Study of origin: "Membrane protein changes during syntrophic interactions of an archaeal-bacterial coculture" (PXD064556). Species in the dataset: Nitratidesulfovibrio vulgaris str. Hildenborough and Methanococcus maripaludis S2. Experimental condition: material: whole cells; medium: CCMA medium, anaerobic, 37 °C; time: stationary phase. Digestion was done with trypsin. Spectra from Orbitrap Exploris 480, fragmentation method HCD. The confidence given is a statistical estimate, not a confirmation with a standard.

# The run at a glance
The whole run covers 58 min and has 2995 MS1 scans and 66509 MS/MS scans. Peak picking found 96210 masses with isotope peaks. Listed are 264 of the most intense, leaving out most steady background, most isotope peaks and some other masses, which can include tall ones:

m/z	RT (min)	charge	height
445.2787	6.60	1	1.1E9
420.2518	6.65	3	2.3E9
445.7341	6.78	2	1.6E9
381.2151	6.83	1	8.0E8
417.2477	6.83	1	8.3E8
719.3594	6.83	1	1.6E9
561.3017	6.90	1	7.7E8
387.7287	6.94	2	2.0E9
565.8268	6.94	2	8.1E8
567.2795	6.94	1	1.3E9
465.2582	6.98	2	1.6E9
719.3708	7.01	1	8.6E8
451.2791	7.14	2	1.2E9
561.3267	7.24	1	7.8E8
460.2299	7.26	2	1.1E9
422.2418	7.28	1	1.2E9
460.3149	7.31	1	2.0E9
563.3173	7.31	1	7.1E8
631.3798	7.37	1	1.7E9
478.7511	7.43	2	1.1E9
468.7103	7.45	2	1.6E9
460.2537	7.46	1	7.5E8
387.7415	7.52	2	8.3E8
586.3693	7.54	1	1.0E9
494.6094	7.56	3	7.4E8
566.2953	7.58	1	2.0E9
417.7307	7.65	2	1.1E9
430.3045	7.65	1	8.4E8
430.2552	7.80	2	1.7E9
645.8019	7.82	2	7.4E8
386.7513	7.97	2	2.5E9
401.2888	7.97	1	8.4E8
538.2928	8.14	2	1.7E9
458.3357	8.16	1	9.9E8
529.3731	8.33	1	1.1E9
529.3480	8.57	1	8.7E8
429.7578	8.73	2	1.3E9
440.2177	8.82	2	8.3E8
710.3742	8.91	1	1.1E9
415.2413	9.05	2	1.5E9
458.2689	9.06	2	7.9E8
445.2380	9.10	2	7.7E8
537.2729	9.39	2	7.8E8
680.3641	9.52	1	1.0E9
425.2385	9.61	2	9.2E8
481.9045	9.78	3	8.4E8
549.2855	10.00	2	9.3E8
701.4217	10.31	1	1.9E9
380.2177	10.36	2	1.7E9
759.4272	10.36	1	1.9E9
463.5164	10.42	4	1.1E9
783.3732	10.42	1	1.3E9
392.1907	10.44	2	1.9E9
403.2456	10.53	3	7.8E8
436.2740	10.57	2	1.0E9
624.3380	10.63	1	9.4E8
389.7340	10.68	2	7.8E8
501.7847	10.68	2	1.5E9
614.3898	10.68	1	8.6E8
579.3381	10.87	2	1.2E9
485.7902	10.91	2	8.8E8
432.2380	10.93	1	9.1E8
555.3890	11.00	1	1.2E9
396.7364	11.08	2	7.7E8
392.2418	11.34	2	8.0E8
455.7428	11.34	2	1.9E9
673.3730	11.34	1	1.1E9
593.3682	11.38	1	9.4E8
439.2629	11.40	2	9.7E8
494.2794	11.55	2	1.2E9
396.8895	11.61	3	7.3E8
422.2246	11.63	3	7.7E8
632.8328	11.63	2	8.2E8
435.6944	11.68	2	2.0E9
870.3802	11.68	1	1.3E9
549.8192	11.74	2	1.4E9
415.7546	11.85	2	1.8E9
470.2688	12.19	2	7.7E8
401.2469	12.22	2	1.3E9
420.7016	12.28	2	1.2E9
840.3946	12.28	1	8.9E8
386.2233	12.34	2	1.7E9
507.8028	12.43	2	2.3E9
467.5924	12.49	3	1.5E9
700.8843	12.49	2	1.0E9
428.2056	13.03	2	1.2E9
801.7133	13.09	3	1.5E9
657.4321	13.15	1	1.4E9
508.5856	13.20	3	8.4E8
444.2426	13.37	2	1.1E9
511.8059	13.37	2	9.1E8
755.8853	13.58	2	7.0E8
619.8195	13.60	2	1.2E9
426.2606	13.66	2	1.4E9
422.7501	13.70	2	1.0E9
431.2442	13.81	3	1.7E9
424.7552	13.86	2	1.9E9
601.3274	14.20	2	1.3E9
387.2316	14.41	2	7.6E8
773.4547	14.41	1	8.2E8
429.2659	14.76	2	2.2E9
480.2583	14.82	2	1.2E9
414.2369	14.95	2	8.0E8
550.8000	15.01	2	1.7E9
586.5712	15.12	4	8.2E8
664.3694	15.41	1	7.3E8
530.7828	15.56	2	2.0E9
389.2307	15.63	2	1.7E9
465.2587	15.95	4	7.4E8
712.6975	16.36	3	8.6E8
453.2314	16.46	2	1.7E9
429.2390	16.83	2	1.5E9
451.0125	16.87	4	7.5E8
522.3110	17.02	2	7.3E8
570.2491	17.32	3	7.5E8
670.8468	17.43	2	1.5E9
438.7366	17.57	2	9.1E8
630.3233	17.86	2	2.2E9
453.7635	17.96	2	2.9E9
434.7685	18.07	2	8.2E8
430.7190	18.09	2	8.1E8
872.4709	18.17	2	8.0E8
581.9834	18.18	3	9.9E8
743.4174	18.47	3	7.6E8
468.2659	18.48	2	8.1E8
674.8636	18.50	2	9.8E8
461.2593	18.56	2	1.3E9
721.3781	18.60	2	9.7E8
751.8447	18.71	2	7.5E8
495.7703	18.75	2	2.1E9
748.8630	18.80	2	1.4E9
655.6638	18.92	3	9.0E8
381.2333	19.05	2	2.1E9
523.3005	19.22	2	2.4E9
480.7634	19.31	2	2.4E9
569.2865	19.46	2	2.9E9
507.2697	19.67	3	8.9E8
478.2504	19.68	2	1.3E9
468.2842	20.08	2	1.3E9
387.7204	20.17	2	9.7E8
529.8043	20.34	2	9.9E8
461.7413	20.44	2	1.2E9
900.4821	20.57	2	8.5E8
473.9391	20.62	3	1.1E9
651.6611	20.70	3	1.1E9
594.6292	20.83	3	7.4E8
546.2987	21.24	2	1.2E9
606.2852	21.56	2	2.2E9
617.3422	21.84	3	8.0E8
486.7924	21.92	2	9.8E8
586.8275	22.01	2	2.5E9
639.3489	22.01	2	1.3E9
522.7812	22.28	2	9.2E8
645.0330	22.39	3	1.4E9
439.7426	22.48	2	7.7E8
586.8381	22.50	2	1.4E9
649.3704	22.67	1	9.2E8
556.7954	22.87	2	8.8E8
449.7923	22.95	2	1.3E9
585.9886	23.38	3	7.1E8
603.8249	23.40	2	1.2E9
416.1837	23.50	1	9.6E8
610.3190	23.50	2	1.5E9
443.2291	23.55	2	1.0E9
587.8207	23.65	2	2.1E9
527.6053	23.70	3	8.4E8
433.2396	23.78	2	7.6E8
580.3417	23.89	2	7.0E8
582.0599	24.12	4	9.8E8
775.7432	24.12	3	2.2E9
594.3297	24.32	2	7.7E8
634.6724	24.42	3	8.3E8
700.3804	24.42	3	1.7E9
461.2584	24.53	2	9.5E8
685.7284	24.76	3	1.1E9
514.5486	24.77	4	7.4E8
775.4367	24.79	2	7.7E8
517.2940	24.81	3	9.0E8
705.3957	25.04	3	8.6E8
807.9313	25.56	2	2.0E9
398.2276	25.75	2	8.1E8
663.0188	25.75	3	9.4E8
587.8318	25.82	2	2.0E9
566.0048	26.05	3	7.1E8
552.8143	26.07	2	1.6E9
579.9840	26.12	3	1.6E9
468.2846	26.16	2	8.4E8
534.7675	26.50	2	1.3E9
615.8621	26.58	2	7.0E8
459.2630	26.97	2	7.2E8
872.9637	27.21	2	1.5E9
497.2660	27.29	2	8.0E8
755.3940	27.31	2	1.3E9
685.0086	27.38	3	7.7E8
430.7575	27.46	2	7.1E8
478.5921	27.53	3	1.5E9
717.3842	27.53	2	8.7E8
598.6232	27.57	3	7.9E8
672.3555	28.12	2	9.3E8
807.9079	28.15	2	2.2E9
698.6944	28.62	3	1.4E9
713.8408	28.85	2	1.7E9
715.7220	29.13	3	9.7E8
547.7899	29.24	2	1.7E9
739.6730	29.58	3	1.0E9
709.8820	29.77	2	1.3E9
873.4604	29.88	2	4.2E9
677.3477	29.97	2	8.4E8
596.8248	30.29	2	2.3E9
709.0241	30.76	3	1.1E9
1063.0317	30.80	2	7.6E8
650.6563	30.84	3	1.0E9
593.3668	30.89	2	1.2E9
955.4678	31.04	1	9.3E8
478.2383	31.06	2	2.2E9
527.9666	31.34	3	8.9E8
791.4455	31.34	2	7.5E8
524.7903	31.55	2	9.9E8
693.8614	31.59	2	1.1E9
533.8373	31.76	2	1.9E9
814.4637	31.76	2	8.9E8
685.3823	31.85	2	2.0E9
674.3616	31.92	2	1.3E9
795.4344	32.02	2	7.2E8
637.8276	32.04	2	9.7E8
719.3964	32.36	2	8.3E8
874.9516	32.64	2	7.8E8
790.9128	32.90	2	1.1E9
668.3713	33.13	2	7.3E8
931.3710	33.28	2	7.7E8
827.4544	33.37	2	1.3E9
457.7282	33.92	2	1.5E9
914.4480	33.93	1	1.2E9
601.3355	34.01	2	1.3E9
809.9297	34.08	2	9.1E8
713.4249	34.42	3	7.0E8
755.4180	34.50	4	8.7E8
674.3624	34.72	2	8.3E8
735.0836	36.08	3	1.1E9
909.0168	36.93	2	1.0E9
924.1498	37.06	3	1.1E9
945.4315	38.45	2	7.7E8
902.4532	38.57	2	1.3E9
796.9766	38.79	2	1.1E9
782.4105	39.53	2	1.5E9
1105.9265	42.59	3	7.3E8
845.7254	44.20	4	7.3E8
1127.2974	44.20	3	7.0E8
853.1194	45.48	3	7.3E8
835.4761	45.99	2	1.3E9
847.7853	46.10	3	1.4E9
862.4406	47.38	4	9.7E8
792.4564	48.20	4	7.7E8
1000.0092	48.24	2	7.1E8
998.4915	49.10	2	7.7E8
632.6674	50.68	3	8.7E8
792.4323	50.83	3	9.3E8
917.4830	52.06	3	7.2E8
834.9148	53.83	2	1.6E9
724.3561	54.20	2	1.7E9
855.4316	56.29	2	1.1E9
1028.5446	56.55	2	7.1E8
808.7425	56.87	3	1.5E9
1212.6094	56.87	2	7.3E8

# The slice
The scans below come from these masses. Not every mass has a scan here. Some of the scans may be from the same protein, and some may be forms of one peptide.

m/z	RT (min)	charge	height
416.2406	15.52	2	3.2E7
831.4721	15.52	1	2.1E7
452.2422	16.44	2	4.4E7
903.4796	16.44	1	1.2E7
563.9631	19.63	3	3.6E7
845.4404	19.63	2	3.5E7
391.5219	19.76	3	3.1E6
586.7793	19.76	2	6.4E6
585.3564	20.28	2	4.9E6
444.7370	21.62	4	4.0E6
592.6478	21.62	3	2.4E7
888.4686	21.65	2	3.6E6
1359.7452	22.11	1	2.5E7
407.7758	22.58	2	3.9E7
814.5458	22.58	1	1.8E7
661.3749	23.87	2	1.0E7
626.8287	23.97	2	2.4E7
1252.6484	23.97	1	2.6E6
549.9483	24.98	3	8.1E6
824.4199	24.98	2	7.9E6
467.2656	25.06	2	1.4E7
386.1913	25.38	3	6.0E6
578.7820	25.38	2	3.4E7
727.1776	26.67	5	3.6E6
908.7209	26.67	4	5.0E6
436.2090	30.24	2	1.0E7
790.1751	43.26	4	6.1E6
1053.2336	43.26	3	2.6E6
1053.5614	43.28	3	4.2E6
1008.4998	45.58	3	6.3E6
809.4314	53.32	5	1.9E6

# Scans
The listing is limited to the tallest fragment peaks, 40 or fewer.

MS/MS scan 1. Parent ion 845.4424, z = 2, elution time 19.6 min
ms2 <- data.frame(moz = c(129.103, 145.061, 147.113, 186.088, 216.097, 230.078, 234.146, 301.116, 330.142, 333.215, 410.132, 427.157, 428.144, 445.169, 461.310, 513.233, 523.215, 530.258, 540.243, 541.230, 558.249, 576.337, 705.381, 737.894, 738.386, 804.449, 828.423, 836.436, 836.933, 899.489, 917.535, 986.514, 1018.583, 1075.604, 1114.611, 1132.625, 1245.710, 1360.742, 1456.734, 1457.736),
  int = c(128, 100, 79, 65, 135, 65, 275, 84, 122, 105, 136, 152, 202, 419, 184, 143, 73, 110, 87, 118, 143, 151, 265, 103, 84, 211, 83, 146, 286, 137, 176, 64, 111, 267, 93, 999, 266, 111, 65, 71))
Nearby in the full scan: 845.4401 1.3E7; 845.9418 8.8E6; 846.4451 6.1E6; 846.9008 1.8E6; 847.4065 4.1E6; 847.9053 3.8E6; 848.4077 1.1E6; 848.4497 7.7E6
Matches:
1. SGANDLGGTLVEDKVSK | 0.99
From: 5-amino-6-(D-ribitylamino)uracil--L-tyrosine 4-hydroxyphenyl transferase 2 (cofH2, Q6M160, Methanococcus maripaludis)
Ion assignments:
1132.625	y(11)
445.169	b(5)
836.933	p-NH3++
234.146	y(2)
1075.604	y(10)
1245.710	y(12)
705.381	y(6)
804.449	y(7)
428.144	b(5)-NH3
461.310	y(4)
917.535	y(8)
427.157	b(5)-H2O
576.337	y(5)
836.436	p-H2O++
558.249	b(6)
216.097	b(3)
129.103	y(1)-H2O
330.142	b(4)
541.230	b(6)-NH3
1360.742	y(13)
1018.583	y(9)
530.258	a(6)
333.215	y(3)
737.894	y(14)++
145.061	b(2)
1114.611	y(11)-H2O
540.243	b(6)-H2O
301.116	internal AND
147.113	y(1)
1457.736	b(15) M+1
230.078	internal ND
1456.734	b(15)
186.088	internal AN

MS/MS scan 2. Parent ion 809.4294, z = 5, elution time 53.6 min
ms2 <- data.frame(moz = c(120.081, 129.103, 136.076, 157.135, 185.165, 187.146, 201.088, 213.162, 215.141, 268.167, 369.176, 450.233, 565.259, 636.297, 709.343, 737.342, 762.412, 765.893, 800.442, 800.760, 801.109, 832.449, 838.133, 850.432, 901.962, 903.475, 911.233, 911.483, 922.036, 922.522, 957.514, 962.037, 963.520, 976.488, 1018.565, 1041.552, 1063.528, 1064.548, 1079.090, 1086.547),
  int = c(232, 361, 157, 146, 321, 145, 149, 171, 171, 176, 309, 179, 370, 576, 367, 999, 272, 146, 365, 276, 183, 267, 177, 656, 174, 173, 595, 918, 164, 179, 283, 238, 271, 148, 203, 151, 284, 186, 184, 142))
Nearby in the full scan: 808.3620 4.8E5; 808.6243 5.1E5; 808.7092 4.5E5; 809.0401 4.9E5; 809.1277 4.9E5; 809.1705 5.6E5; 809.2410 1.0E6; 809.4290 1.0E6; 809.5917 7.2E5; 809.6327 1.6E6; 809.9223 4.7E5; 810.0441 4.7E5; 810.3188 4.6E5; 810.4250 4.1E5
Matches:
1. LGGIYTHAYSPQEILN[+0.9840]GAENAGLSIKEALKMLNEAGLR | 0.50
2. LGGIYTHAYSPQEILNGAENAGLSIKEALKMLNEAGLR selected as M+1 | 0.05
From: 5-amino-6-(D-ribitylamino)uracil--L-tyrosine 4-hydroxyphenyl transferase 2 (cofH2, Q6M160, Methanococcus maripaludis), if the peptide is right
Ion assignments for the leading candidate:
636.297	b(12)-NH3++
709.343	b(13)++
1063.528	b(10)
800.760	y(23)+++
762.412	y(22)+++
1079.090	y(20)++
903.475	y(8)
922.036	y(17)++
136.076	imm Y
976.488	b(9)
765.893	b(14)++

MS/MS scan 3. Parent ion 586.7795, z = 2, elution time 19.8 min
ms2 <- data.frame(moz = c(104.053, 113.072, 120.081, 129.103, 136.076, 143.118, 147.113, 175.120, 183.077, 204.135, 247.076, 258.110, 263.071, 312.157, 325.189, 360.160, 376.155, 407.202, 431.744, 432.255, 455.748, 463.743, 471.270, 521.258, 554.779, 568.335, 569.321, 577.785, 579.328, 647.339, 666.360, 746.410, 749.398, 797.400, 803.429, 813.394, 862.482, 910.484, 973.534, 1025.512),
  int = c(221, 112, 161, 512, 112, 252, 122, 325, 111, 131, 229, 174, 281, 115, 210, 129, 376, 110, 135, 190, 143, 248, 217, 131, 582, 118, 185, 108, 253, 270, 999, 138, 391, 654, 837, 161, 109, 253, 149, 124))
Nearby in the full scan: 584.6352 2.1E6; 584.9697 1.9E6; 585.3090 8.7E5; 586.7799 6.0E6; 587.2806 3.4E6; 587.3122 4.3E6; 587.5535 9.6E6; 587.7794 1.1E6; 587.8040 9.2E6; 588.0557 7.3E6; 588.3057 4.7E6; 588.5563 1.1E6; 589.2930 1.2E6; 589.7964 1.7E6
Matches:
1. M[+15.9949]DLMSFKER | 0.85
2. MDLM[+15.9949]SFKER | 0.15
The peaks do not settle the modification site.
From: 5-amino-6-(D-ribitylamino)uracil--L-tyrosine 4-hydroxyphenyl transferase 2 (cofH2, Q6M160, Methanococcus maripaludis)
Ion assignments for the leading candidate:
666.360	y(5)
797.400	y(6)
554.779	p-CH4SO++
376.155	b(3)
175.120	y(1)
263.071	b(2)
579.328	y(4)
910.484	y(7)
104.053	imm M
432.255	y(3)
120.081	imm F
455.748	y(7)++
360.160	internal DLM
1025.512	y(8)
312.157	b(3)-CH4SO

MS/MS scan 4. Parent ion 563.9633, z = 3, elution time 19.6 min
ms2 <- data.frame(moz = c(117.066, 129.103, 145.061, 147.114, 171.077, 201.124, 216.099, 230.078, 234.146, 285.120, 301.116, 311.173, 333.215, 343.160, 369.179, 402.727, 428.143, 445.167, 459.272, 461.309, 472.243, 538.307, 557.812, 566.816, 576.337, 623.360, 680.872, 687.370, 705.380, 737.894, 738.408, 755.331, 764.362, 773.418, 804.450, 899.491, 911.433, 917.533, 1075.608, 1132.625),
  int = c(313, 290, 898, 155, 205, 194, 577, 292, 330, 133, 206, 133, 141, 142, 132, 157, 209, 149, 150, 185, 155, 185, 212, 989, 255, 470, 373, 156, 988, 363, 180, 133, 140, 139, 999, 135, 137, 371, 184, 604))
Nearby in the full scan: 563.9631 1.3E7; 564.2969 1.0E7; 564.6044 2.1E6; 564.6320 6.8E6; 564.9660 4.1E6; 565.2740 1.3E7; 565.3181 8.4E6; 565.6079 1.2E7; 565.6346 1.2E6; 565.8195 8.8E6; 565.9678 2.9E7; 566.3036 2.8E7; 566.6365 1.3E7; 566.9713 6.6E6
The same neutral mass as scan 1, at another charge and at about the same time. Shared peaks include that scan's y(4), y(5), y(6), y(7), y(8), y(10), y(11) and y(14)++.
Matches:
1. SGANDLGGTLVEDKVSK | 0.99
From: 5-amino-6-(D-ribitylamino)uracil--L-tyrosine 4-hydroxyphenyl transferase 2 (cofH2, Q6M160, Methanococcus maripaludis)
Ion assignments:
804.450	y(7)
566.816	y(11)++
705.380	y(6)
145.061	b(2)
1132.625	y(11)
216.099	b(3)
623.360	y(12)++
680.872	y(13)++
917.533	y(8)
737.894	y(14)++
234.146	y(2)
117.066	a(2)
230.078	internal ND
129.103	y(1)-H2O
576.337	y(5)
557.812	y(11)-H2O++
428.143	b(5)-NH3
301.116	internal AND
461.309	y(4)
538.307	y(10)++
1075.608	y(10)
402.727	y(7)++
687.370	y(6)-H2O
472.243	internal VEDK
147.114	y(1)
459.272	y(8)++
445.167	b(5)
343.160	internal NDL
333.215	y(3)
773.418	y(15)++
755.331	b(9)-H2O

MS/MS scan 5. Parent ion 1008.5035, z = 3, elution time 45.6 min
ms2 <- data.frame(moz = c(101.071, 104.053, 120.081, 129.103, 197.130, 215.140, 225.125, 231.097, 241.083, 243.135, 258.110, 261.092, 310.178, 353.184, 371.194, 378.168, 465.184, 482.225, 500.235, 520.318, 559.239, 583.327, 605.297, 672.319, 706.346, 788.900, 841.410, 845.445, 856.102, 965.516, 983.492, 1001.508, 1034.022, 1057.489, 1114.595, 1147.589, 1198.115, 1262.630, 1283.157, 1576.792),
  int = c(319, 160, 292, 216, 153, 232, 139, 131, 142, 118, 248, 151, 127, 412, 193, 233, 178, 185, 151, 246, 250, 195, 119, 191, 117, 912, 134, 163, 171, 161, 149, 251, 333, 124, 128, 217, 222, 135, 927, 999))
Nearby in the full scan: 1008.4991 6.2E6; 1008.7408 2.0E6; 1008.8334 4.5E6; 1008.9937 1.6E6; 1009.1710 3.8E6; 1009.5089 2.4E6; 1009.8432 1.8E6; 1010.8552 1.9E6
Matches:
1. ELQEETGGITEFIPMSFLHENTPLYK | 0.50
2. EIQEETGGITEFIPMSFLHENTPLYK | 0.50
I/L variants: identical fragment masses.
From: 5-amino-6-(D-ribitylamino)uracil--L-tyrosine 4-hydroxyphenyl transferase 2 (cofH2, Q6M160, Methanococcus maripaludis)
Ion assignments for the leading candidate:
1576.792	y(13)
788.900	y(13)++
353.184	b(3)-H2O
1034.022	y(17)++
101.071	imm Q
120.081	imm F
1001.508	y(8)
258.110	internal QE
520.318	y(4)
378.168	internal TEF
215.140	a(2)
1198.115	y(21)++
1147.589	y(20)++
129.103	y(1)-H2O
371.194	b(3)
482.225	b(4)-H2O
845.445	y(14)++
104.053	imm M
500.235	b(4)
983.492	y(16)++
225.125	b(2)-H2O
1262.630	y(22)++
231.097	internal ET
1114.595	y(9)
310.178	y(2)
243.135	b(2)

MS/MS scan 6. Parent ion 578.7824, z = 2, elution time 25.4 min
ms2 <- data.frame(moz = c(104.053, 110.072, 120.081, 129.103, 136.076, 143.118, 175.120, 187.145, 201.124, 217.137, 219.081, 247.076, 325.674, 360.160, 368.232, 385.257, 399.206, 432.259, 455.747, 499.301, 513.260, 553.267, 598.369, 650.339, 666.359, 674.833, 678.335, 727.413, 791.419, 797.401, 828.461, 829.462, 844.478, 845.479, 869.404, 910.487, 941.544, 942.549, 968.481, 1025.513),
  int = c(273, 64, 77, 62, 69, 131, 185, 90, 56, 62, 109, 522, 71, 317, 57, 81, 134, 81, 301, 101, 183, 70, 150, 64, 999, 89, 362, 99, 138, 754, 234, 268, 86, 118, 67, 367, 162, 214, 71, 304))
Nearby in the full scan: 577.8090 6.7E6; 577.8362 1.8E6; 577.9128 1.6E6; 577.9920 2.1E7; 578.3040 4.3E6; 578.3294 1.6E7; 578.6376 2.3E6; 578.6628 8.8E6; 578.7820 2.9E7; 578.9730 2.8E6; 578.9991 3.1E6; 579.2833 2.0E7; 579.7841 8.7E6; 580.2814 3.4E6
Compared with scan 3, the neutral mass is about 15.99 Da lighter. Shared peaks include that scan's y(1), y(3), y(5), y(6), y(7), y(7)++ and y(8). Moved by the same mass: that scan's b(2) to 247.076, b(3) to 360.160.
Matches:
1. MDLMSFKER | 0.99
From: 5-amino-6-(D-ribitylamino)uracil--L-tyrosine 4-hydroxyphenyl transferase 2 (cofH2, Q6M160, Methanococcus maripaludis)
Ion assignments:
666.359	y(5)
797.401	y(6)
247.076	b(2)
910.487	y(7)
360.160	b(3)
1025.513	y(8)
455.747	y(7)++
104.053	imm M
175.120	y(1)
513.260	y(8)++
399.206	y(6)++
219.081	a(2)
432.259	y(3)
120.081	imm F
Likely co-fragmented peptide: AAGHGANVIITEVNPIR, charge 3, m/z 577.99; its peaks: y(3) 385.257, y(4) 499.301, y(5) 598.369, b(8) 678.335, y(6) 727.413, b(9) 791.419, y(7) 828.461, y(8) 941.544

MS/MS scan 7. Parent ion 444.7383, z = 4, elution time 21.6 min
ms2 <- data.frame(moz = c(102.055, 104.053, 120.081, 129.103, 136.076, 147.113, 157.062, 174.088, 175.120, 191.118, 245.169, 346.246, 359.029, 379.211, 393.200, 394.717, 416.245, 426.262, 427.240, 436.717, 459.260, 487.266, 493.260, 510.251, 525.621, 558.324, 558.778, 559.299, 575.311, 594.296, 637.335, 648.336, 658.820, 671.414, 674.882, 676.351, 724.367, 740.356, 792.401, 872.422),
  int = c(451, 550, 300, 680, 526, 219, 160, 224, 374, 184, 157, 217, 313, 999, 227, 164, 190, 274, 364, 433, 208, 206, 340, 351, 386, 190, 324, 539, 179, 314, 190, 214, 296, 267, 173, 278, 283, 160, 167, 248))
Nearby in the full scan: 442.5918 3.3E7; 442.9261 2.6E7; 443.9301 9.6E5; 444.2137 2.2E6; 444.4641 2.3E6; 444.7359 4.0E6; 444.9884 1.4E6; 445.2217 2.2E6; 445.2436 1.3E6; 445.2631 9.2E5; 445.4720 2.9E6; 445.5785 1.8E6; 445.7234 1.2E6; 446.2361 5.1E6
Matches:
1. NSPEAFKLDADEIAKK | 0.90
From: 5-amino-6-(D-ribitylamino)uracil--L-tyrosine 4-hydroxyphenyl transferase 2 (cofH2, Q6M160, Methanococcus maripaludis)
Ion assignments:
379.211	y(7)-NH3++
129.103	y(1)-H2O
102.055	imm E
525.621	y(14)+++
120.081	imm F
174.088	a(2)
147.113	y(1)
346.246	y(3)
674.882	y(12)++

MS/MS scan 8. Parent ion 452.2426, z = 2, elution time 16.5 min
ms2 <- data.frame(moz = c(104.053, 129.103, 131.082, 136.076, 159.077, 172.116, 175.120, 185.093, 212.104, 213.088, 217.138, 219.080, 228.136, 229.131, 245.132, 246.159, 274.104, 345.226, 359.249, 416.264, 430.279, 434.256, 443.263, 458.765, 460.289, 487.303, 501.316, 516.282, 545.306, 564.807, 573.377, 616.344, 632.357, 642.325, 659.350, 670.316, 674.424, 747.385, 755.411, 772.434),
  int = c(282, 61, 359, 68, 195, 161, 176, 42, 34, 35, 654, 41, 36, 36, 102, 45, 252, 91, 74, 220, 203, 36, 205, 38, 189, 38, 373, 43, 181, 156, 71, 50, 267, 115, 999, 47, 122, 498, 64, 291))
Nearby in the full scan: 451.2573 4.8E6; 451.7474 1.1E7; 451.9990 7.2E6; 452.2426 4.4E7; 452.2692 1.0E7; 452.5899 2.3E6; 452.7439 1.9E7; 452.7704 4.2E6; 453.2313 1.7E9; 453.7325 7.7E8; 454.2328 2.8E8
Matches:
1. MLNEAGLR | 0.99
From: 5-amino-6-(D-ribitylamino)uracil--L-tyrosine 4-hydroxyphenyl transferase 2 (cofH2, Q6M160, Methanococcus maripaludis)
Ion assignments:
659.350	y(6)
217.138	a(2)
772.434	y(7)
104.053	imm M
416.264	y(4)
545.306	y(5)
175.120	y(1)
642.325	y(6)-NH3
245.132	b(2)
345.226	y(3)
755.411	y(7)-NH3
228.136	internal LN
Likely co-fragmented peptide: SADMAALAR, charge 2, m/z 453.23; its peaks: b(2) 159.077, y(2) 246.159, b(3) 274.104, y(4) 430.279, y(5) 501.316, y(6) 632.357, y(7) 747.385

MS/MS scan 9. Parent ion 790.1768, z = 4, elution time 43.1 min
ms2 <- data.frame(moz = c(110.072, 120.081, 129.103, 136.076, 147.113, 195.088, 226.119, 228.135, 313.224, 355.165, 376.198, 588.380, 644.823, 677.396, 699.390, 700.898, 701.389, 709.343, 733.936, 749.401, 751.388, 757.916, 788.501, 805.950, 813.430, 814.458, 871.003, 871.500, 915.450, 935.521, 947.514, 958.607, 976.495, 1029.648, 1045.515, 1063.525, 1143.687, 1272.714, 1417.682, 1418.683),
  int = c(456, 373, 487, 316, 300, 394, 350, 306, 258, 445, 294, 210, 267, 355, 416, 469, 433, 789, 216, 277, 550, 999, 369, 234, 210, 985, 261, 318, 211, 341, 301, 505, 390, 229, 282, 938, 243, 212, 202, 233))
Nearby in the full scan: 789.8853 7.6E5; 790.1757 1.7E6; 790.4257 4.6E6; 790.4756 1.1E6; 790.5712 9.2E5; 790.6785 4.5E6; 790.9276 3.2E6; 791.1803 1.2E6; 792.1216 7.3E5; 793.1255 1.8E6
Matches:
1. LGGIYTHAYSPQEILNGAENAGLSIKEALK | 0.99
From: 5-amino-6-(D-ribitylamino)uracil--L-tyrosine 4-hydroxyphenyl transferase 2 (cofH2, Q6M160, Methanococcus maripaludis)
Ion assignments:
757.916	y(15)++
814.458	y(16)++
1063.525	b(10)
709.343	b(13)++
958.607	y(9)
129.103	y(1)-H2O
700.898	y(14)++
110.072	imm H
355.165	internal PQE
976.495	b(9)
788.501	y(7)
226.119	internal PQ
935.521	y(18)++
871.500	y(17)++ M+1
136.076	imm Y
228.135	b(3)
147.113	y(1)
1045.515	b(10)-H2O
749.401	y(15)-NH3++
644.823	b(12)++
871.003	y(17)++
313.224	y(3)-H2O
1143.687	y(11)
805.950	y(16)-NH3++
1418.683	b(13) M+1
1029.648	y(10)
1272.714	y(12)
588.380	y(5)
813.430	b(8)
1417.682	b(13)

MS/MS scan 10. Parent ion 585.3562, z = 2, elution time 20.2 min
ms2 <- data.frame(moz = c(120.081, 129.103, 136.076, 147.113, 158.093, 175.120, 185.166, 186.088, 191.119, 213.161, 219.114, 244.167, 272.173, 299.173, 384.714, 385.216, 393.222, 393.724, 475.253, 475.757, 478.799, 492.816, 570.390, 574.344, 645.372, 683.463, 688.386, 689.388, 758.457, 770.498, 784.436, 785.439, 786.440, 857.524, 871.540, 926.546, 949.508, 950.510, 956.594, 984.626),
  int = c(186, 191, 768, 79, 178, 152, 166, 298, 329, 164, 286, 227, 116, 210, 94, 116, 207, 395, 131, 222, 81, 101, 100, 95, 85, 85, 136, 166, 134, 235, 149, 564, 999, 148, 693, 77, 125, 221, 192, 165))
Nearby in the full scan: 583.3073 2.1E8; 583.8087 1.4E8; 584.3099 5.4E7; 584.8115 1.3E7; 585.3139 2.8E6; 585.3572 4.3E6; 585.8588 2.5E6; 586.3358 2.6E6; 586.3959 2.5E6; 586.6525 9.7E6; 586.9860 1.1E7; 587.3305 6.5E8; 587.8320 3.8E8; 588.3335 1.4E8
Matches:
1. NAITSIGRIPK | 0.99
From: 5-amino-6-(D-ribitylamino)uracil--L-tyrosine 4-hydroxyphenyl transferase 2 (cofH2, Q6M160, Methanococcus maripaludis)
Ion assignments:
871.540	y(8)
186.088	b(2)
770.498	y(7)
244.167	y(2)
299.173	b(3)
129.103	y(1)-H2O
158.093	a(2)
984.626	y(9)
492.816	y(9)++
683.463	y(6)
147.113	y(1)
926.546	b(9)

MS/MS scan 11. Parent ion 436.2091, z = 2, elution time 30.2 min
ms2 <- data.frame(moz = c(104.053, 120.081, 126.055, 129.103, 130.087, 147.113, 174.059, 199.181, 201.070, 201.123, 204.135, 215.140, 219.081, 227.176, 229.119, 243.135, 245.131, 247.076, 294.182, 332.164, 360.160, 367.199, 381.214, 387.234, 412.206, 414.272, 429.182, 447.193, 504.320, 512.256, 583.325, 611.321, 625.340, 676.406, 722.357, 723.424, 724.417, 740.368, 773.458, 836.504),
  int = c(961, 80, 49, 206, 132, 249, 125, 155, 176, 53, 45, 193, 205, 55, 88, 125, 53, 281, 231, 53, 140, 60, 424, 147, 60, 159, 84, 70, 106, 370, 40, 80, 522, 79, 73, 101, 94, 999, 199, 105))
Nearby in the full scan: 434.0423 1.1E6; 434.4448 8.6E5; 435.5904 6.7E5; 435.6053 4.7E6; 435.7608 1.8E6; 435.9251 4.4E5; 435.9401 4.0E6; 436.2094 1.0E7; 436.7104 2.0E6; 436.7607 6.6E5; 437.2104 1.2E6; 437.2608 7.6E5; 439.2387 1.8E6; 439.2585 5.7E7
Against scan 6, the neutral mass is about 285.15 Da lighter. Recurring here: scan 6's b(2) and b(3). Shifted by that mass: that scan's y(3) to 147.113 (y(1) here), y(5) to 381.214 (y(3) here), y(6) to 512.256 (y(4) here), y(7) to 625.340 (y(5) here), y(8) to 740.368 (y(6) here).
Matches:
1. MDLMSFK | 0.99
From: 5-amino-6-(D-ribitylamino)uracil--L-tyrosine 4-hydroxyphenyl transferase 2 (cofH2, Q6M160, Methanococcus maripaludis) (or a close relative)
Ion assignments:
740.368	y(6)
104.053	imm M
625.340	y(5)
381.214	y(3)
512.256	y(4)
247.076	b(2)
147.113	y(1)
294.182	y(2)
129.103	y(1)-H2O
219.081	a(2)
360.160	b(3)
130.087	y(1)-NH3
229.119	internal DL
120.081	imm F
722.357	y(6)-H2O
447.193	internal DLMS
201.123	internal DL-CO
332.164	a(3)
245.131	internal LM

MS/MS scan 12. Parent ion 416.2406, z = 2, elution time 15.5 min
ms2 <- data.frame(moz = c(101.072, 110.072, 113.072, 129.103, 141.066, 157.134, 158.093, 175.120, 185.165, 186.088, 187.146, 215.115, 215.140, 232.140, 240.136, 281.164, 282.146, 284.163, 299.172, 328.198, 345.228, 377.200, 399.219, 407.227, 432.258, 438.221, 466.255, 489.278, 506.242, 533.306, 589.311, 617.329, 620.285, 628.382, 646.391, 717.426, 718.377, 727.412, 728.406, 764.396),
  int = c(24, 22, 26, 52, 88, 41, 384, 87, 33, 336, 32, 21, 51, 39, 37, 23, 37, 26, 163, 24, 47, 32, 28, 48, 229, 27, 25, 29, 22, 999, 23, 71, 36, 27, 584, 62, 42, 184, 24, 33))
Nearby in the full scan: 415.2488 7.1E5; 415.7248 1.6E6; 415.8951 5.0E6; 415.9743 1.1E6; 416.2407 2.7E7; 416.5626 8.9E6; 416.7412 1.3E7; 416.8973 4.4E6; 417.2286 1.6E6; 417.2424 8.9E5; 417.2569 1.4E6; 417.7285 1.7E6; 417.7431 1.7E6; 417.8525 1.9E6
Against scan 10, the neutral mass is about 338.23 Da lighter. Shared peaks include scan 10's b(2) and b(3). Shifted by that mass: that scan's y(6) to 345.228 (y(3) here), y(7) to 432.258 (y(4) here), y(8) to 533.306 (y(5) here), y(9) to 646.391 (y(6) here).
Matches:
1. NAITSIGR | 0.99
From: 5-amino-6-(D-ribitylamino)uracil--L-tyrosine 4-hydroxyphenyl transferase 2 (cofH2, Q6M160, Methanococcus maripaludis)
Ion assignments:
533.306	y(5)
646.391	y(6)
158.093	a(2)
186.088	b(2)
432.258	y(4)
299.172	b(3)
175.120	y(1)
717.426	y(7)
215.140	internal IT
345.228	y(3)
232.140	y(2)
282.146	b(3)-NH3
187.146	internal IT-CO
628.382	y(6)-H2O
328.198	y(3)-NH3
281.164	b(3)-H2O
215.115	y(2)-NH3

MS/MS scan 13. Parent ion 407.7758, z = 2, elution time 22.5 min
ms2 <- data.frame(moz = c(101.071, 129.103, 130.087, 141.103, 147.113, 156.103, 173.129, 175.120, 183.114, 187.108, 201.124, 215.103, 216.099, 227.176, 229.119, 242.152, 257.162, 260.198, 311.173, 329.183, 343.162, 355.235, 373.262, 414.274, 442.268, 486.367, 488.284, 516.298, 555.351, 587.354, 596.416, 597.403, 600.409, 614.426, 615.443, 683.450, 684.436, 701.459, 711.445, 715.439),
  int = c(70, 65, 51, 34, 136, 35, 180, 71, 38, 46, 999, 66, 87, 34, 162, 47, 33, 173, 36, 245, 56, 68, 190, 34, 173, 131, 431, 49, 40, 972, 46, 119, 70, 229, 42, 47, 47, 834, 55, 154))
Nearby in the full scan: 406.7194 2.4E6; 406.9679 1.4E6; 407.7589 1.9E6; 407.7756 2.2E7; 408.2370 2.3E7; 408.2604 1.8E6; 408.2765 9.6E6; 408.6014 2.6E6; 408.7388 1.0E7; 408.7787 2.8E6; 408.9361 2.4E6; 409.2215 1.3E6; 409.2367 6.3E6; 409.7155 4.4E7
Matches:
1. LSQLILK | 0.99
From: 5-amino-6-(D-ribitylamino)uracil--L-tyrosine 4-hydroxyphenyl transferase 2 (cofH2, Q6M160, Methanococcus maripaludis)
Ion assignments:
201.124	b(2)
701.459	y(6)
329.183	b(3)
614.426	y(5)
173.129	a(2)
260.198	y(2)
442.268	b(4)
147.113	y(1)
486.367	y(4)
597.403	y(5)-NH3
216.099	internal SQ
101.071	imm Q
355.235	internal QLI
129.103	y(1)-H2O
130.087	y(1)-NH3
683.450	y(6)-H2O
242.152	internal QL
684.436	y(6)-NH3
555.351	b(5)
183.114	b(2)-H2O
311.173	b(3)-H2O
227.176	internal LI
414.274	a(4)

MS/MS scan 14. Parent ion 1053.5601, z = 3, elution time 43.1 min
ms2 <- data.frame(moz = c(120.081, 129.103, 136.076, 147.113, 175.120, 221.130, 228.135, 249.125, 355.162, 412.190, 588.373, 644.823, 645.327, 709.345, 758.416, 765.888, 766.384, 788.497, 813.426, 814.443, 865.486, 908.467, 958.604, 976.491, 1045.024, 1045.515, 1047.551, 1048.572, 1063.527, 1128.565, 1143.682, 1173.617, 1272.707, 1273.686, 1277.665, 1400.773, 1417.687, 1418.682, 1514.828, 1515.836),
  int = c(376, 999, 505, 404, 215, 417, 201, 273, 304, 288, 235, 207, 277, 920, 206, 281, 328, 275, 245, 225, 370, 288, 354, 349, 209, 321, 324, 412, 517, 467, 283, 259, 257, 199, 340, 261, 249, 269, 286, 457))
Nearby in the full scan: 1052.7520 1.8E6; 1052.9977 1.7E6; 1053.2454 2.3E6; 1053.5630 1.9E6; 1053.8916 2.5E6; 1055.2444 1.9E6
Compared with scan 9, this peptide measures about 0.98 Da heavier. Shared peaks include scan 9's b(13), b(13)++, y(1), y(5), y(7), y(9), y(11) and y(12). Moved by the same mass, divided by the ion's charge: scan 9's y(15)++ to 758.416.
Matches:
1. LGGIYTHAYSPQEILN[+0.9840]GAENAGLSIKEALK | 0.75
From: 5-amino-6-(D-ribitylamino)uracil--L-tyrosine 4-hydroxyphenyl transferase 2 (cofH2, Q6M160, Methanococcus maripaludis), if the peptide is right
Ion assignments:
129.103	y(1)-H2O
709.345	b(13)++
1063.527	b(10)
136.076	imm Y
1048.572	y(20)++
147.113	y(1)
958.604	y(9)
976.491	b(9)
1277.665	y(24)++
766.384	b(14)++ M+1
1047.551	p-H2O+++
1045.515	b(10)-H2O
355.162	internal PQE
908.467	b(17)++
1143.682	y(11)
765.888	b(14)++
645.327	b(12)++ M+1
788.497	y(7)
1418.682	b(13) M+1
1400.773	y(14)
1173.617	y(22)++
1272.707	y(12)
1417.687	b(13)
813.426	b(8)
588.373	y(5)
644.823	b(12)++
758.416	y(15)++
228.135	b(3)

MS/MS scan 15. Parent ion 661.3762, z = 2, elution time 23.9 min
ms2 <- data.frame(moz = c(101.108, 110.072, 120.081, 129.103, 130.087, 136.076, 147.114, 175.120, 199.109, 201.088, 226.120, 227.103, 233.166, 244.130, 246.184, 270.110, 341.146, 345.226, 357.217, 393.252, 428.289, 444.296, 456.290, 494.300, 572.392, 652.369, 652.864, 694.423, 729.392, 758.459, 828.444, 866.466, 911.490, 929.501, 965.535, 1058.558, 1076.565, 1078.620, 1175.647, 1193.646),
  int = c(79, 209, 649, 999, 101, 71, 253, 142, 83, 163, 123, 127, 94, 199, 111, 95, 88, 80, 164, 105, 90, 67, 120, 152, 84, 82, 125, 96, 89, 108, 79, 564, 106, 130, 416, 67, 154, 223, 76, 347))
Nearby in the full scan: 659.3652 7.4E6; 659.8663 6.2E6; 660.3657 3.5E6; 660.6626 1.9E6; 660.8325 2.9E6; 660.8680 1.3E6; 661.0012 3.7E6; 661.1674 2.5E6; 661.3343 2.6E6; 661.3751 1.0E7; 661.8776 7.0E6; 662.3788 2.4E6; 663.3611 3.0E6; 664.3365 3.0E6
Matches:
1. KDIVGDTVTFVK | 0.99
From: 5-amino-6-(D-ribitylamino)uracil--L-tyrosine 4-hydroxyphenyl transferase 2 (cofH2, Q6M160, Methanococcus maripaludis)
Ion assignments:
129.103	y(1)-H2O
120.081	imm F
866.466	y(8)
965.535	y(9)
1193.646	y(11)
147.114	y(1)
1078.620	y(10)
244.130	b(2)
357.217	b(3)
1076.565	b(10)
494.300	y(4)
929.501	b(9)
227.103	b(2)-NH3
652.864	p-NH3++
226.120	b(2)-H2O
456.290	b(4)
246.184	y(2)
911.490	b(9)-H2O
393.252	y(3)
130.087	y(1)-NH3
694.423	y(6)
428.289	a(4)
652.369	p-H2O++
828.444	b(8)
101.108	a(1)
1175.647	b(11)
1058.558	b(10)-H2O

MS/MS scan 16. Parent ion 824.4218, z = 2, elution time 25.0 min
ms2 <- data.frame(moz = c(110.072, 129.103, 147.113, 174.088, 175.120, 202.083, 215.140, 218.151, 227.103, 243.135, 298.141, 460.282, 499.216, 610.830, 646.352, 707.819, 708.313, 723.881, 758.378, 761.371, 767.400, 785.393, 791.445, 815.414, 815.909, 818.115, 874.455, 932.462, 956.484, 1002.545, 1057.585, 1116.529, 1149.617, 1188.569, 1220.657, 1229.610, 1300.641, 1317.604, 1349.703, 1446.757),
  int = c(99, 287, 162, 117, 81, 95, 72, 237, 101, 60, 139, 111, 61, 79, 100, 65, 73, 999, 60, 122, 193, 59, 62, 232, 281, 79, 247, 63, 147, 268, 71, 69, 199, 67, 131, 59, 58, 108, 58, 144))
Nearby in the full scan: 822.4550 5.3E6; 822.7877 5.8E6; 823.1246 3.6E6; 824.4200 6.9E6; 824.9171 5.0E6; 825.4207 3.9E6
Relative to scan 7, the neutral mass is about 128.10 Da lighter. Shared peaks include that scan's y(1). Moved by the same mass, divided by the ion's charge: scan 7's y(3) to 218.151 (y(2) here), y(12)++ to 610.830 (y(11)++ here).
Matches:
1. NSPEAFKLDADEIAK | 0.99
From: 5-amino-6-(D-ribitylamino)uracil--L-tyrosine 4-hydroxyphenyl transferase 2 (cofH2, Q6M160, Methanococcus maripaludis)
Ion assignments:
723.881	y(13)++
129.103	y(1)-H2O
815.909	p-NH3++
1002.545	y(9)
874.455	y(8)
218.151	y(2)
815.414	p-H2O++
1149.617	y(10)
767.400	y(14)++
147.113	y(1)
1446.757	y(13)
298.141	internal PEA
1220.657	y(11)
761.371	y(7)
174.088	a(2)
460.282	y(4)
1317.604	b(12)
227.103	internal PE
202.083	b(2)
610.830	y(11)++
215.140	internal EI-CO
1188.569	b(11)
499.216	b(5)
243.135	internal EI
1349.703	y(12)

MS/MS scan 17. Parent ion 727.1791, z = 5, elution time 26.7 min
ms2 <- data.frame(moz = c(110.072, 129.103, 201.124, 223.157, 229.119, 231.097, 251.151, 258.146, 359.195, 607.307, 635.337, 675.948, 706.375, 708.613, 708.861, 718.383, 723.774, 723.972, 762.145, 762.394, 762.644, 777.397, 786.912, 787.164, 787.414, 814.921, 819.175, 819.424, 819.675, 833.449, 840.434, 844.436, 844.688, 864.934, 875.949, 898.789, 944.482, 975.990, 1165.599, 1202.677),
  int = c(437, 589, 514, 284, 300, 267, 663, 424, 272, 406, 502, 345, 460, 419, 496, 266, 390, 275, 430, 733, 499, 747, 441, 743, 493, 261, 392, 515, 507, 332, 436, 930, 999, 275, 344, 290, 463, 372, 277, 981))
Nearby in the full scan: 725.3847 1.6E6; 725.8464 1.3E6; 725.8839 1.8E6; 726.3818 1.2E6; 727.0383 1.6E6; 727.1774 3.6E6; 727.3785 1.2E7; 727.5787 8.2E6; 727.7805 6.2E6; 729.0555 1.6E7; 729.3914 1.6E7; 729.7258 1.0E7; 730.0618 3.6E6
Matches:
1. SGLTEVTIHGGIHPDVDTHFQVETINKVNSATSK | 0.90
From: 5-amino-6-(D-ribitylamino)uracil--L-tyrosine 4-hydroxyphenyl transferase 2 (cofH2, Q6M160, Methanococcus maripaludis)
Ion assignments:
777.397	y(21)+++
129.103	y(1)-H2O
635.337	y(17)+++
944.482	y(26)+++
706.375	y(7)
110.072	imm H
258.146	b(3)
607.307	y(6)
723.774	p-NH3^5
833.449	y(15)++
898.789	y(25)+++
723.972	p-NH3^5 M+1
864.934	b(17)++
359.195	b(4)

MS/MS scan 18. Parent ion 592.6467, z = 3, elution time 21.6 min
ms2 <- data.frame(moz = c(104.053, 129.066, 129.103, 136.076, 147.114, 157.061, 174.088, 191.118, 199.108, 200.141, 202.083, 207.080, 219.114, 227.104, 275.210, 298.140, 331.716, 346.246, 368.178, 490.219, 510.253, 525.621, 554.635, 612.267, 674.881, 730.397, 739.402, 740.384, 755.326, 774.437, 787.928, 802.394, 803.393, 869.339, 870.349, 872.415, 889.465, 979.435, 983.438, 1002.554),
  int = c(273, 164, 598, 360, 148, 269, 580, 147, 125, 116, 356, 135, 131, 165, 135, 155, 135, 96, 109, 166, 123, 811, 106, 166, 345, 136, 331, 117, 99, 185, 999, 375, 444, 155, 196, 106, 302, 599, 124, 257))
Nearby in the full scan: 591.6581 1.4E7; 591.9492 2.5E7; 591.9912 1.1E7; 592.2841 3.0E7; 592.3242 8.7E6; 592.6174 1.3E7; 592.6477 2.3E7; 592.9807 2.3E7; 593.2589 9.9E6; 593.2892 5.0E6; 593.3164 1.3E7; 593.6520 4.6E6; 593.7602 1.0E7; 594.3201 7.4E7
Same neutral mass as scan 7, at another charge and at about the same time. Shared peaks include scan 7's y(1), y(3), y(12)++ and y(14)+++.
Matches:
1. NSPEAFKLDADEIAKK | 0.99
From: 5-amino-6-(D-ribitylamino)uracil--L-tyrosine 4-hydroxyphenyl transferase 2 (cofH2, Q6M160, Methanococcus maripaludis)
Ion assignments:
787.928	y(14)++
525.621	y(14)+++
129.103	y(1)-H2O
174.088	a(2)
202.083	b(2)
674.881	y(12)++
739.402	y(13)++
889.465	y(8)
1002.554	y(9)
774.437	y(7)
298.140	internal PEA
147.114	y(1)
730.397	y(13)-H2O++
275.210	y(2)
554.635	y(15)+++
346.246	y(3)

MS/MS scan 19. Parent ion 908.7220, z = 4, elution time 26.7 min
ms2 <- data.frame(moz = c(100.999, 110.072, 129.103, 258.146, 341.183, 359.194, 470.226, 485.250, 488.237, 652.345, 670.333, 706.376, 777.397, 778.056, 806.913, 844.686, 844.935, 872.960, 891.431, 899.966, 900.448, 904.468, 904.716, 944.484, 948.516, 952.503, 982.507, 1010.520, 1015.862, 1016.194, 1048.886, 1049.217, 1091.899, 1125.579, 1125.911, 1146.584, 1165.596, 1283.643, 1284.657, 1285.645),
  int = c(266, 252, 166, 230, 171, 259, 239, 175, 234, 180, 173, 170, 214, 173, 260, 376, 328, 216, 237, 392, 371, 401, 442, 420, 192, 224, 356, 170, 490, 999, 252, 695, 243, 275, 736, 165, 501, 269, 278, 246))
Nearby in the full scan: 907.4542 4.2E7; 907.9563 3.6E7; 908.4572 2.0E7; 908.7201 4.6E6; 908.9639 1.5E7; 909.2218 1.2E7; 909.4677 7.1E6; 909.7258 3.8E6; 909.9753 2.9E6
Same neutral mass as scan 17, in a different charge state and at about the same time. The peaks in common include that scan's b(3), b(4), y(7), y(21)+++ and y(26)+++.
Matches:
1. SGLTEVTIHGGIHPDVDTHFQVETINKVNSATSK | 0.90
From: 5-amino-6-(D-ribitylamino)uracil--L-tyrosine 4-hydroxyphenyl transferase 2 (cofH2, Q6M160, Methanococcus maripaludis)
Ion assignments:
1016.194	y(28)+++ M+1
1125.911	y(31)+++ M+1
1049.217	y(29)+++ M+1
1165.596	y(21)++
1015.862	y(28)+++
904.716	p-NH3++++ M+1
944.484	y(26)+++
904.468	p-NH3++++
1125.579	y(31)+++
359.194	b(4)
1048.886	y(29)+++
110.072	imm H
1091.899	y(30)+++
470.226	b(5)-H2O
488.237	b(5)
258.146	b(3)
952.503	y(17)++
777.397	y(21)+++
948.516	y(9)
341.183	b(4)-H2O
706.376	y(7)
129.103	y(1)-H2O

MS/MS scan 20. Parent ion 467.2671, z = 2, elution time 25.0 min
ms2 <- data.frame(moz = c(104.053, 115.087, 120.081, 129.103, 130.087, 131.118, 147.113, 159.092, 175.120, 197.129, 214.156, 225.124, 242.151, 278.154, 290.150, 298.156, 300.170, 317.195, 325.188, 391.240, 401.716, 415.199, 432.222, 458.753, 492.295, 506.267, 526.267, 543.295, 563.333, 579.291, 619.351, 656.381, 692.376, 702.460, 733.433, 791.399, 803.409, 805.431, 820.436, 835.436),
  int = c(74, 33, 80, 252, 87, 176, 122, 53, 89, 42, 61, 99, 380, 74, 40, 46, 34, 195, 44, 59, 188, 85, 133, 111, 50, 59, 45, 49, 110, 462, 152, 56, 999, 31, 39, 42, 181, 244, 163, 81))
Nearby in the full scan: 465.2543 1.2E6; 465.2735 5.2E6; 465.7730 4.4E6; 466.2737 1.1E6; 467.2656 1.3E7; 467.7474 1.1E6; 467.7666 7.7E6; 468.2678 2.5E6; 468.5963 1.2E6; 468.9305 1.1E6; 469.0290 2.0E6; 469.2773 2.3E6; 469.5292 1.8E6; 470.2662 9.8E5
Matches:
1. KWIDIMK | 0.99
From: 5-amino-6-(D-ribitylamino)uracil--L-tyrosine 4-hydroxyphenyl transferase 2 (cofH2, Q6M160, Methanococcus maripaludis)
Ion assignments:
129.103	y(1)-H2O
805.431	y(6)
619.351	y(5)
147.113	y(1)
458.753	p-NH3++
130.087	y(1)-NH3
415.199	internal WID
104.053	imm M
278.154	y(2)
506.267	y(4)
391.240	y(3)
656.381	b(5)
159.092	imm W
543.295	b(4)
298.156	b(2)-NH3
526.267	b(4)-NH3

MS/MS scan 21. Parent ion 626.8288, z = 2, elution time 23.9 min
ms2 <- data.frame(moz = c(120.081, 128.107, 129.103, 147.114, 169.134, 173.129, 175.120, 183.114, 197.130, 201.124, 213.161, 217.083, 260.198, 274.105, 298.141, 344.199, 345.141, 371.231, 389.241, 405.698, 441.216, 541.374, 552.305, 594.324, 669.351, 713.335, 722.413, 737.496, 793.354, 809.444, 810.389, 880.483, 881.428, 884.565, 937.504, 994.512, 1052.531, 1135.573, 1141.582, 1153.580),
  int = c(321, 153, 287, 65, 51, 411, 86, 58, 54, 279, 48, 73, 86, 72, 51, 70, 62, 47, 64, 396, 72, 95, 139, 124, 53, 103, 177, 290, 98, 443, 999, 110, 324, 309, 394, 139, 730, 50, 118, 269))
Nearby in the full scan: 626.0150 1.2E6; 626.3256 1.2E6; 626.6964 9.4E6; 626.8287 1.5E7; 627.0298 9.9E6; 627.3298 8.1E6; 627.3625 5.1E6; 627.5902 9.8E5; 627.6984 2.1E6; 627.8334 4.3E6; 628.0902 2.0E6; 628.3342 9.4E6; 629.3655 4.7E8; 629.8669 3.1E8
Matches:
1. VTDGASGLYELK | 0.99
From: 5-amino-6-(D-ribitylamino)uracil--L-tyrosine 4-hydroxyphenyl transferase 2 (cofH2, Q6M160, Methanococcus maripaludis)
Ion assignments:
1052.531	y(10)
809.444	y(7)
173.129	a(2)
937.504	y(9)
129.103	y(1)-H2O
201.124	b(2)
1153.580	y(11)
722.413	y(6)
552.305	y(4)
880.483	y(8)
260.198	y(2)
217.083	internal TD
274.105	internal TDG
147.114	y(1)
389.241	y(3)
345.141	internal TDGA
183.114	b(2)-H2O
298.141	b(3)-H2O
1135.573	y(11)-H2O
371.231	y(3)-H2O
Likely co-fragmented peptide: KVIVTPVFLAPGNHTER, charge 3, m/z 626.70; its peaks: y(1) 175.120, b(5) 541.374, y(6) 713.335, b(7) 737.496, y(7) 810.389, y(8) 881.428, b(8) 884.565, y(9) 994.512, y(10) 1141.582

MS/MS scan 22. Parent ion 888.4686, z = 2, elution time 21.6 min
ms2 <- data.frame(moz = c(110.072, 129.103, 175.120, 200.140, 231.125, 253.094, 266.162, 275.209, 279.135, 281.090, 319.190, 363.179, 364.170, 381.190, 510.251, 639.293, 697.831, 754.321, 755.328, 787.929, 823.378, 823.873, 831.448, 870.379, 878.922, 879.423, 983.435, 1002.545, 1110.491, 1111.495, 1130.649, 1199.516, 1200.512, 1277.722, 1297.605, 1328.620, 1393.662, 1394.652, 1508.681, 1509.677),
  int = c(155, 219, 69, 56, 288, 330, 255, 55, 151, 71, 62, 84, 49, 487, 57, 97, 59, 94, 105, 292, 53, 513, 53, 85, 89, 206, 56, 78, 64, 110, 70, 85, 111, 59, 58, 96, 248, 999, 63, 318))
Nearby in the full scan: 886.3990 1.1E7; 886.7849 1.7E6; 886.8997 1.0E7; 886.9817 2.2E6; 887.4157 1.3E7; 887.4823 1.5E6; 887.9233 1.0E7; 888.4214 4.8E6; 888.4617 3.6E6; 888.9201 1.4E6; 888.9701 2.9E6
Same neutral mass as scan 18, at another charge and at about the same time. The peaks in common include that scan's y(2), y(9) and y(14)++.
Matches:
1. NSPEAFKLDADEIAKK | 0.90
From: 5-amino-6-(D-ribitylamino)uracil--L-tyrosine 4-hydroxyphenyl transferase 2 (cofH2, Q6M160, Methanococcus maripaludis)
Ion assignments:
787.929	y(14)++
129.103	y(1)-H2O
1002.545	y(9)
1130.649	y(10)
1277.722	y(11)
275.209	y(2)
831.448	y(15)++
Likely co-fragmented peptide: KHDPSVQIDDEMGFR, charge 2, m/z 887.42; its peaks: y(1) 175.120, b(2) 266.162, b(3) 381.190, y(4) 510.251, y(5) 639.293, y(6) 754.321, y(9) 1110.491, y(13) 1508.681

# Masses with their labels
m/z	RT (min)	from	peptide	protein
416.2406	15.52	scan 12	NAITSIGR	cofH2
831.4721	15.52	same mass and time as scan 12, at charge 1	NAITSIGR	cofH2
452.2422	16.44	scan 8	MLNEAGLR	cofH2
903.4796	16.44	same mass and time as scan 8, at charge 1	MLNEAGLR	cofH2
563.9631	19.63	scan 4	SGANDLGGTLVEDKVSK	cofH2
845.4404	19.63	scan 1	SGANDLGGTLVEDKVSK	cofH2
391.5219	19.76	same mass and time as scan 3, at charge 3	M[+15.9949]DLMSFKER (site uncertain)	cofH2
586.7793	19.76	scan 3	M[+15.9949]DLMSFKER (site uncertain)	cofH2
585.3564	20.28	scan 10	NAITSIGRIPK	cofH2
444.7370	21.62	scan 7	NSPEAFKLDADEIAKK	cofH2
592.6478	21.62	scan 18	NSPEAFKLDADEIAKK	cofH2
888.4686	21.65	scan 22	NSPEAFKLDADEIAKK	cofH2
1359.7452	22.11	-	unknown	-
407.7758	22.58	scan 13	LSQLILK	cofH2
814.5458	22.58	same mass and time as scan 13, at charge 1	LSQLILK	cofH2
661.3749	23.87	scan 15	KDIVGDTVTFVK	cofH2
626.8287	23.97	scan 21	VTDGASGLYELK	cofH2
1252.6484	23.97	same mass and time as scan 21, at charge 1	VTDGASGLYELK	cofH2
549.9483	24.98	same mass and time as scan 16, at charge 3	NSPEAFKLDADEIAK	cofH2
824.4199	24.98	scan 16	NSPEAFKLDADEIAK	cofH2
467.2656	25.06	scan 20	KWIDIMK	cofH2
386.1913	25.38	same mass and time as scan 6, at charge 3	MDLMSFKER	cofH2
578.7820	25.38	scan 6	MDLMSFKER	cofH2
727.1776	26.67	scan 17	SGLTEVTIHGGIHPDVDTHFQVETINKVNSATSK	cofH2
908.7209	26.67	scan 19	SGLTEVTIHGGIHPDVDTHFQVETINKVNSATSK	cofH2
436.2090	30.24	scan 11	MDLMSFK	cofH2 (or a close relative)
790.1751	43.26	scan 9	LGGIYTHAYSPQEILNGAENAGLSIKEALK	cofH2
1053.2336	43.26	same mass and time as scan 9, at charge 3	LGGIYTHAYSPQEILNGAENAGLSIKEALK	cofH2
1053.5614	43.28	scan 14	LGGIYTHAYSPQEILN[+0.9840]GAENAGLSIKEALK (uncertain)	cofH2, if the peptide is right
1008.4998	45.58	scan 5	ELQEETGGITEFIPMSFLHENTPLYK (I or L uncertain)	cofH2
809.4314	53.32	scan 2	LGGIYTHAYSPQEILN[+0.9840]GAENAGLSIKEALKMLNEAGLR (only a guess)	cofH2, if the peptide is right

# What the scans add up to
- Scans 1, 3, 4, 5, 6, 7, 8, 9, 10, 11, 12, 13, 15, 16, 17, 18, 19, 20, 21 and 22: 15 peptides of 5-amino-6-(D-ribitylamino)uracil--L-tyrosine 4-hydroxyphenyl transferase 2 (cofH2, Q6M160, Methanococcus maripaludis). These scans cover residues 1-9, 38-49, 73-88, 95-166, 193-199, 232-257, 261-272, 299-322 and 338-348 of its 358 residues. 1 of the peptides could also come from a close relative. Scans 2 and 14 may belong here too.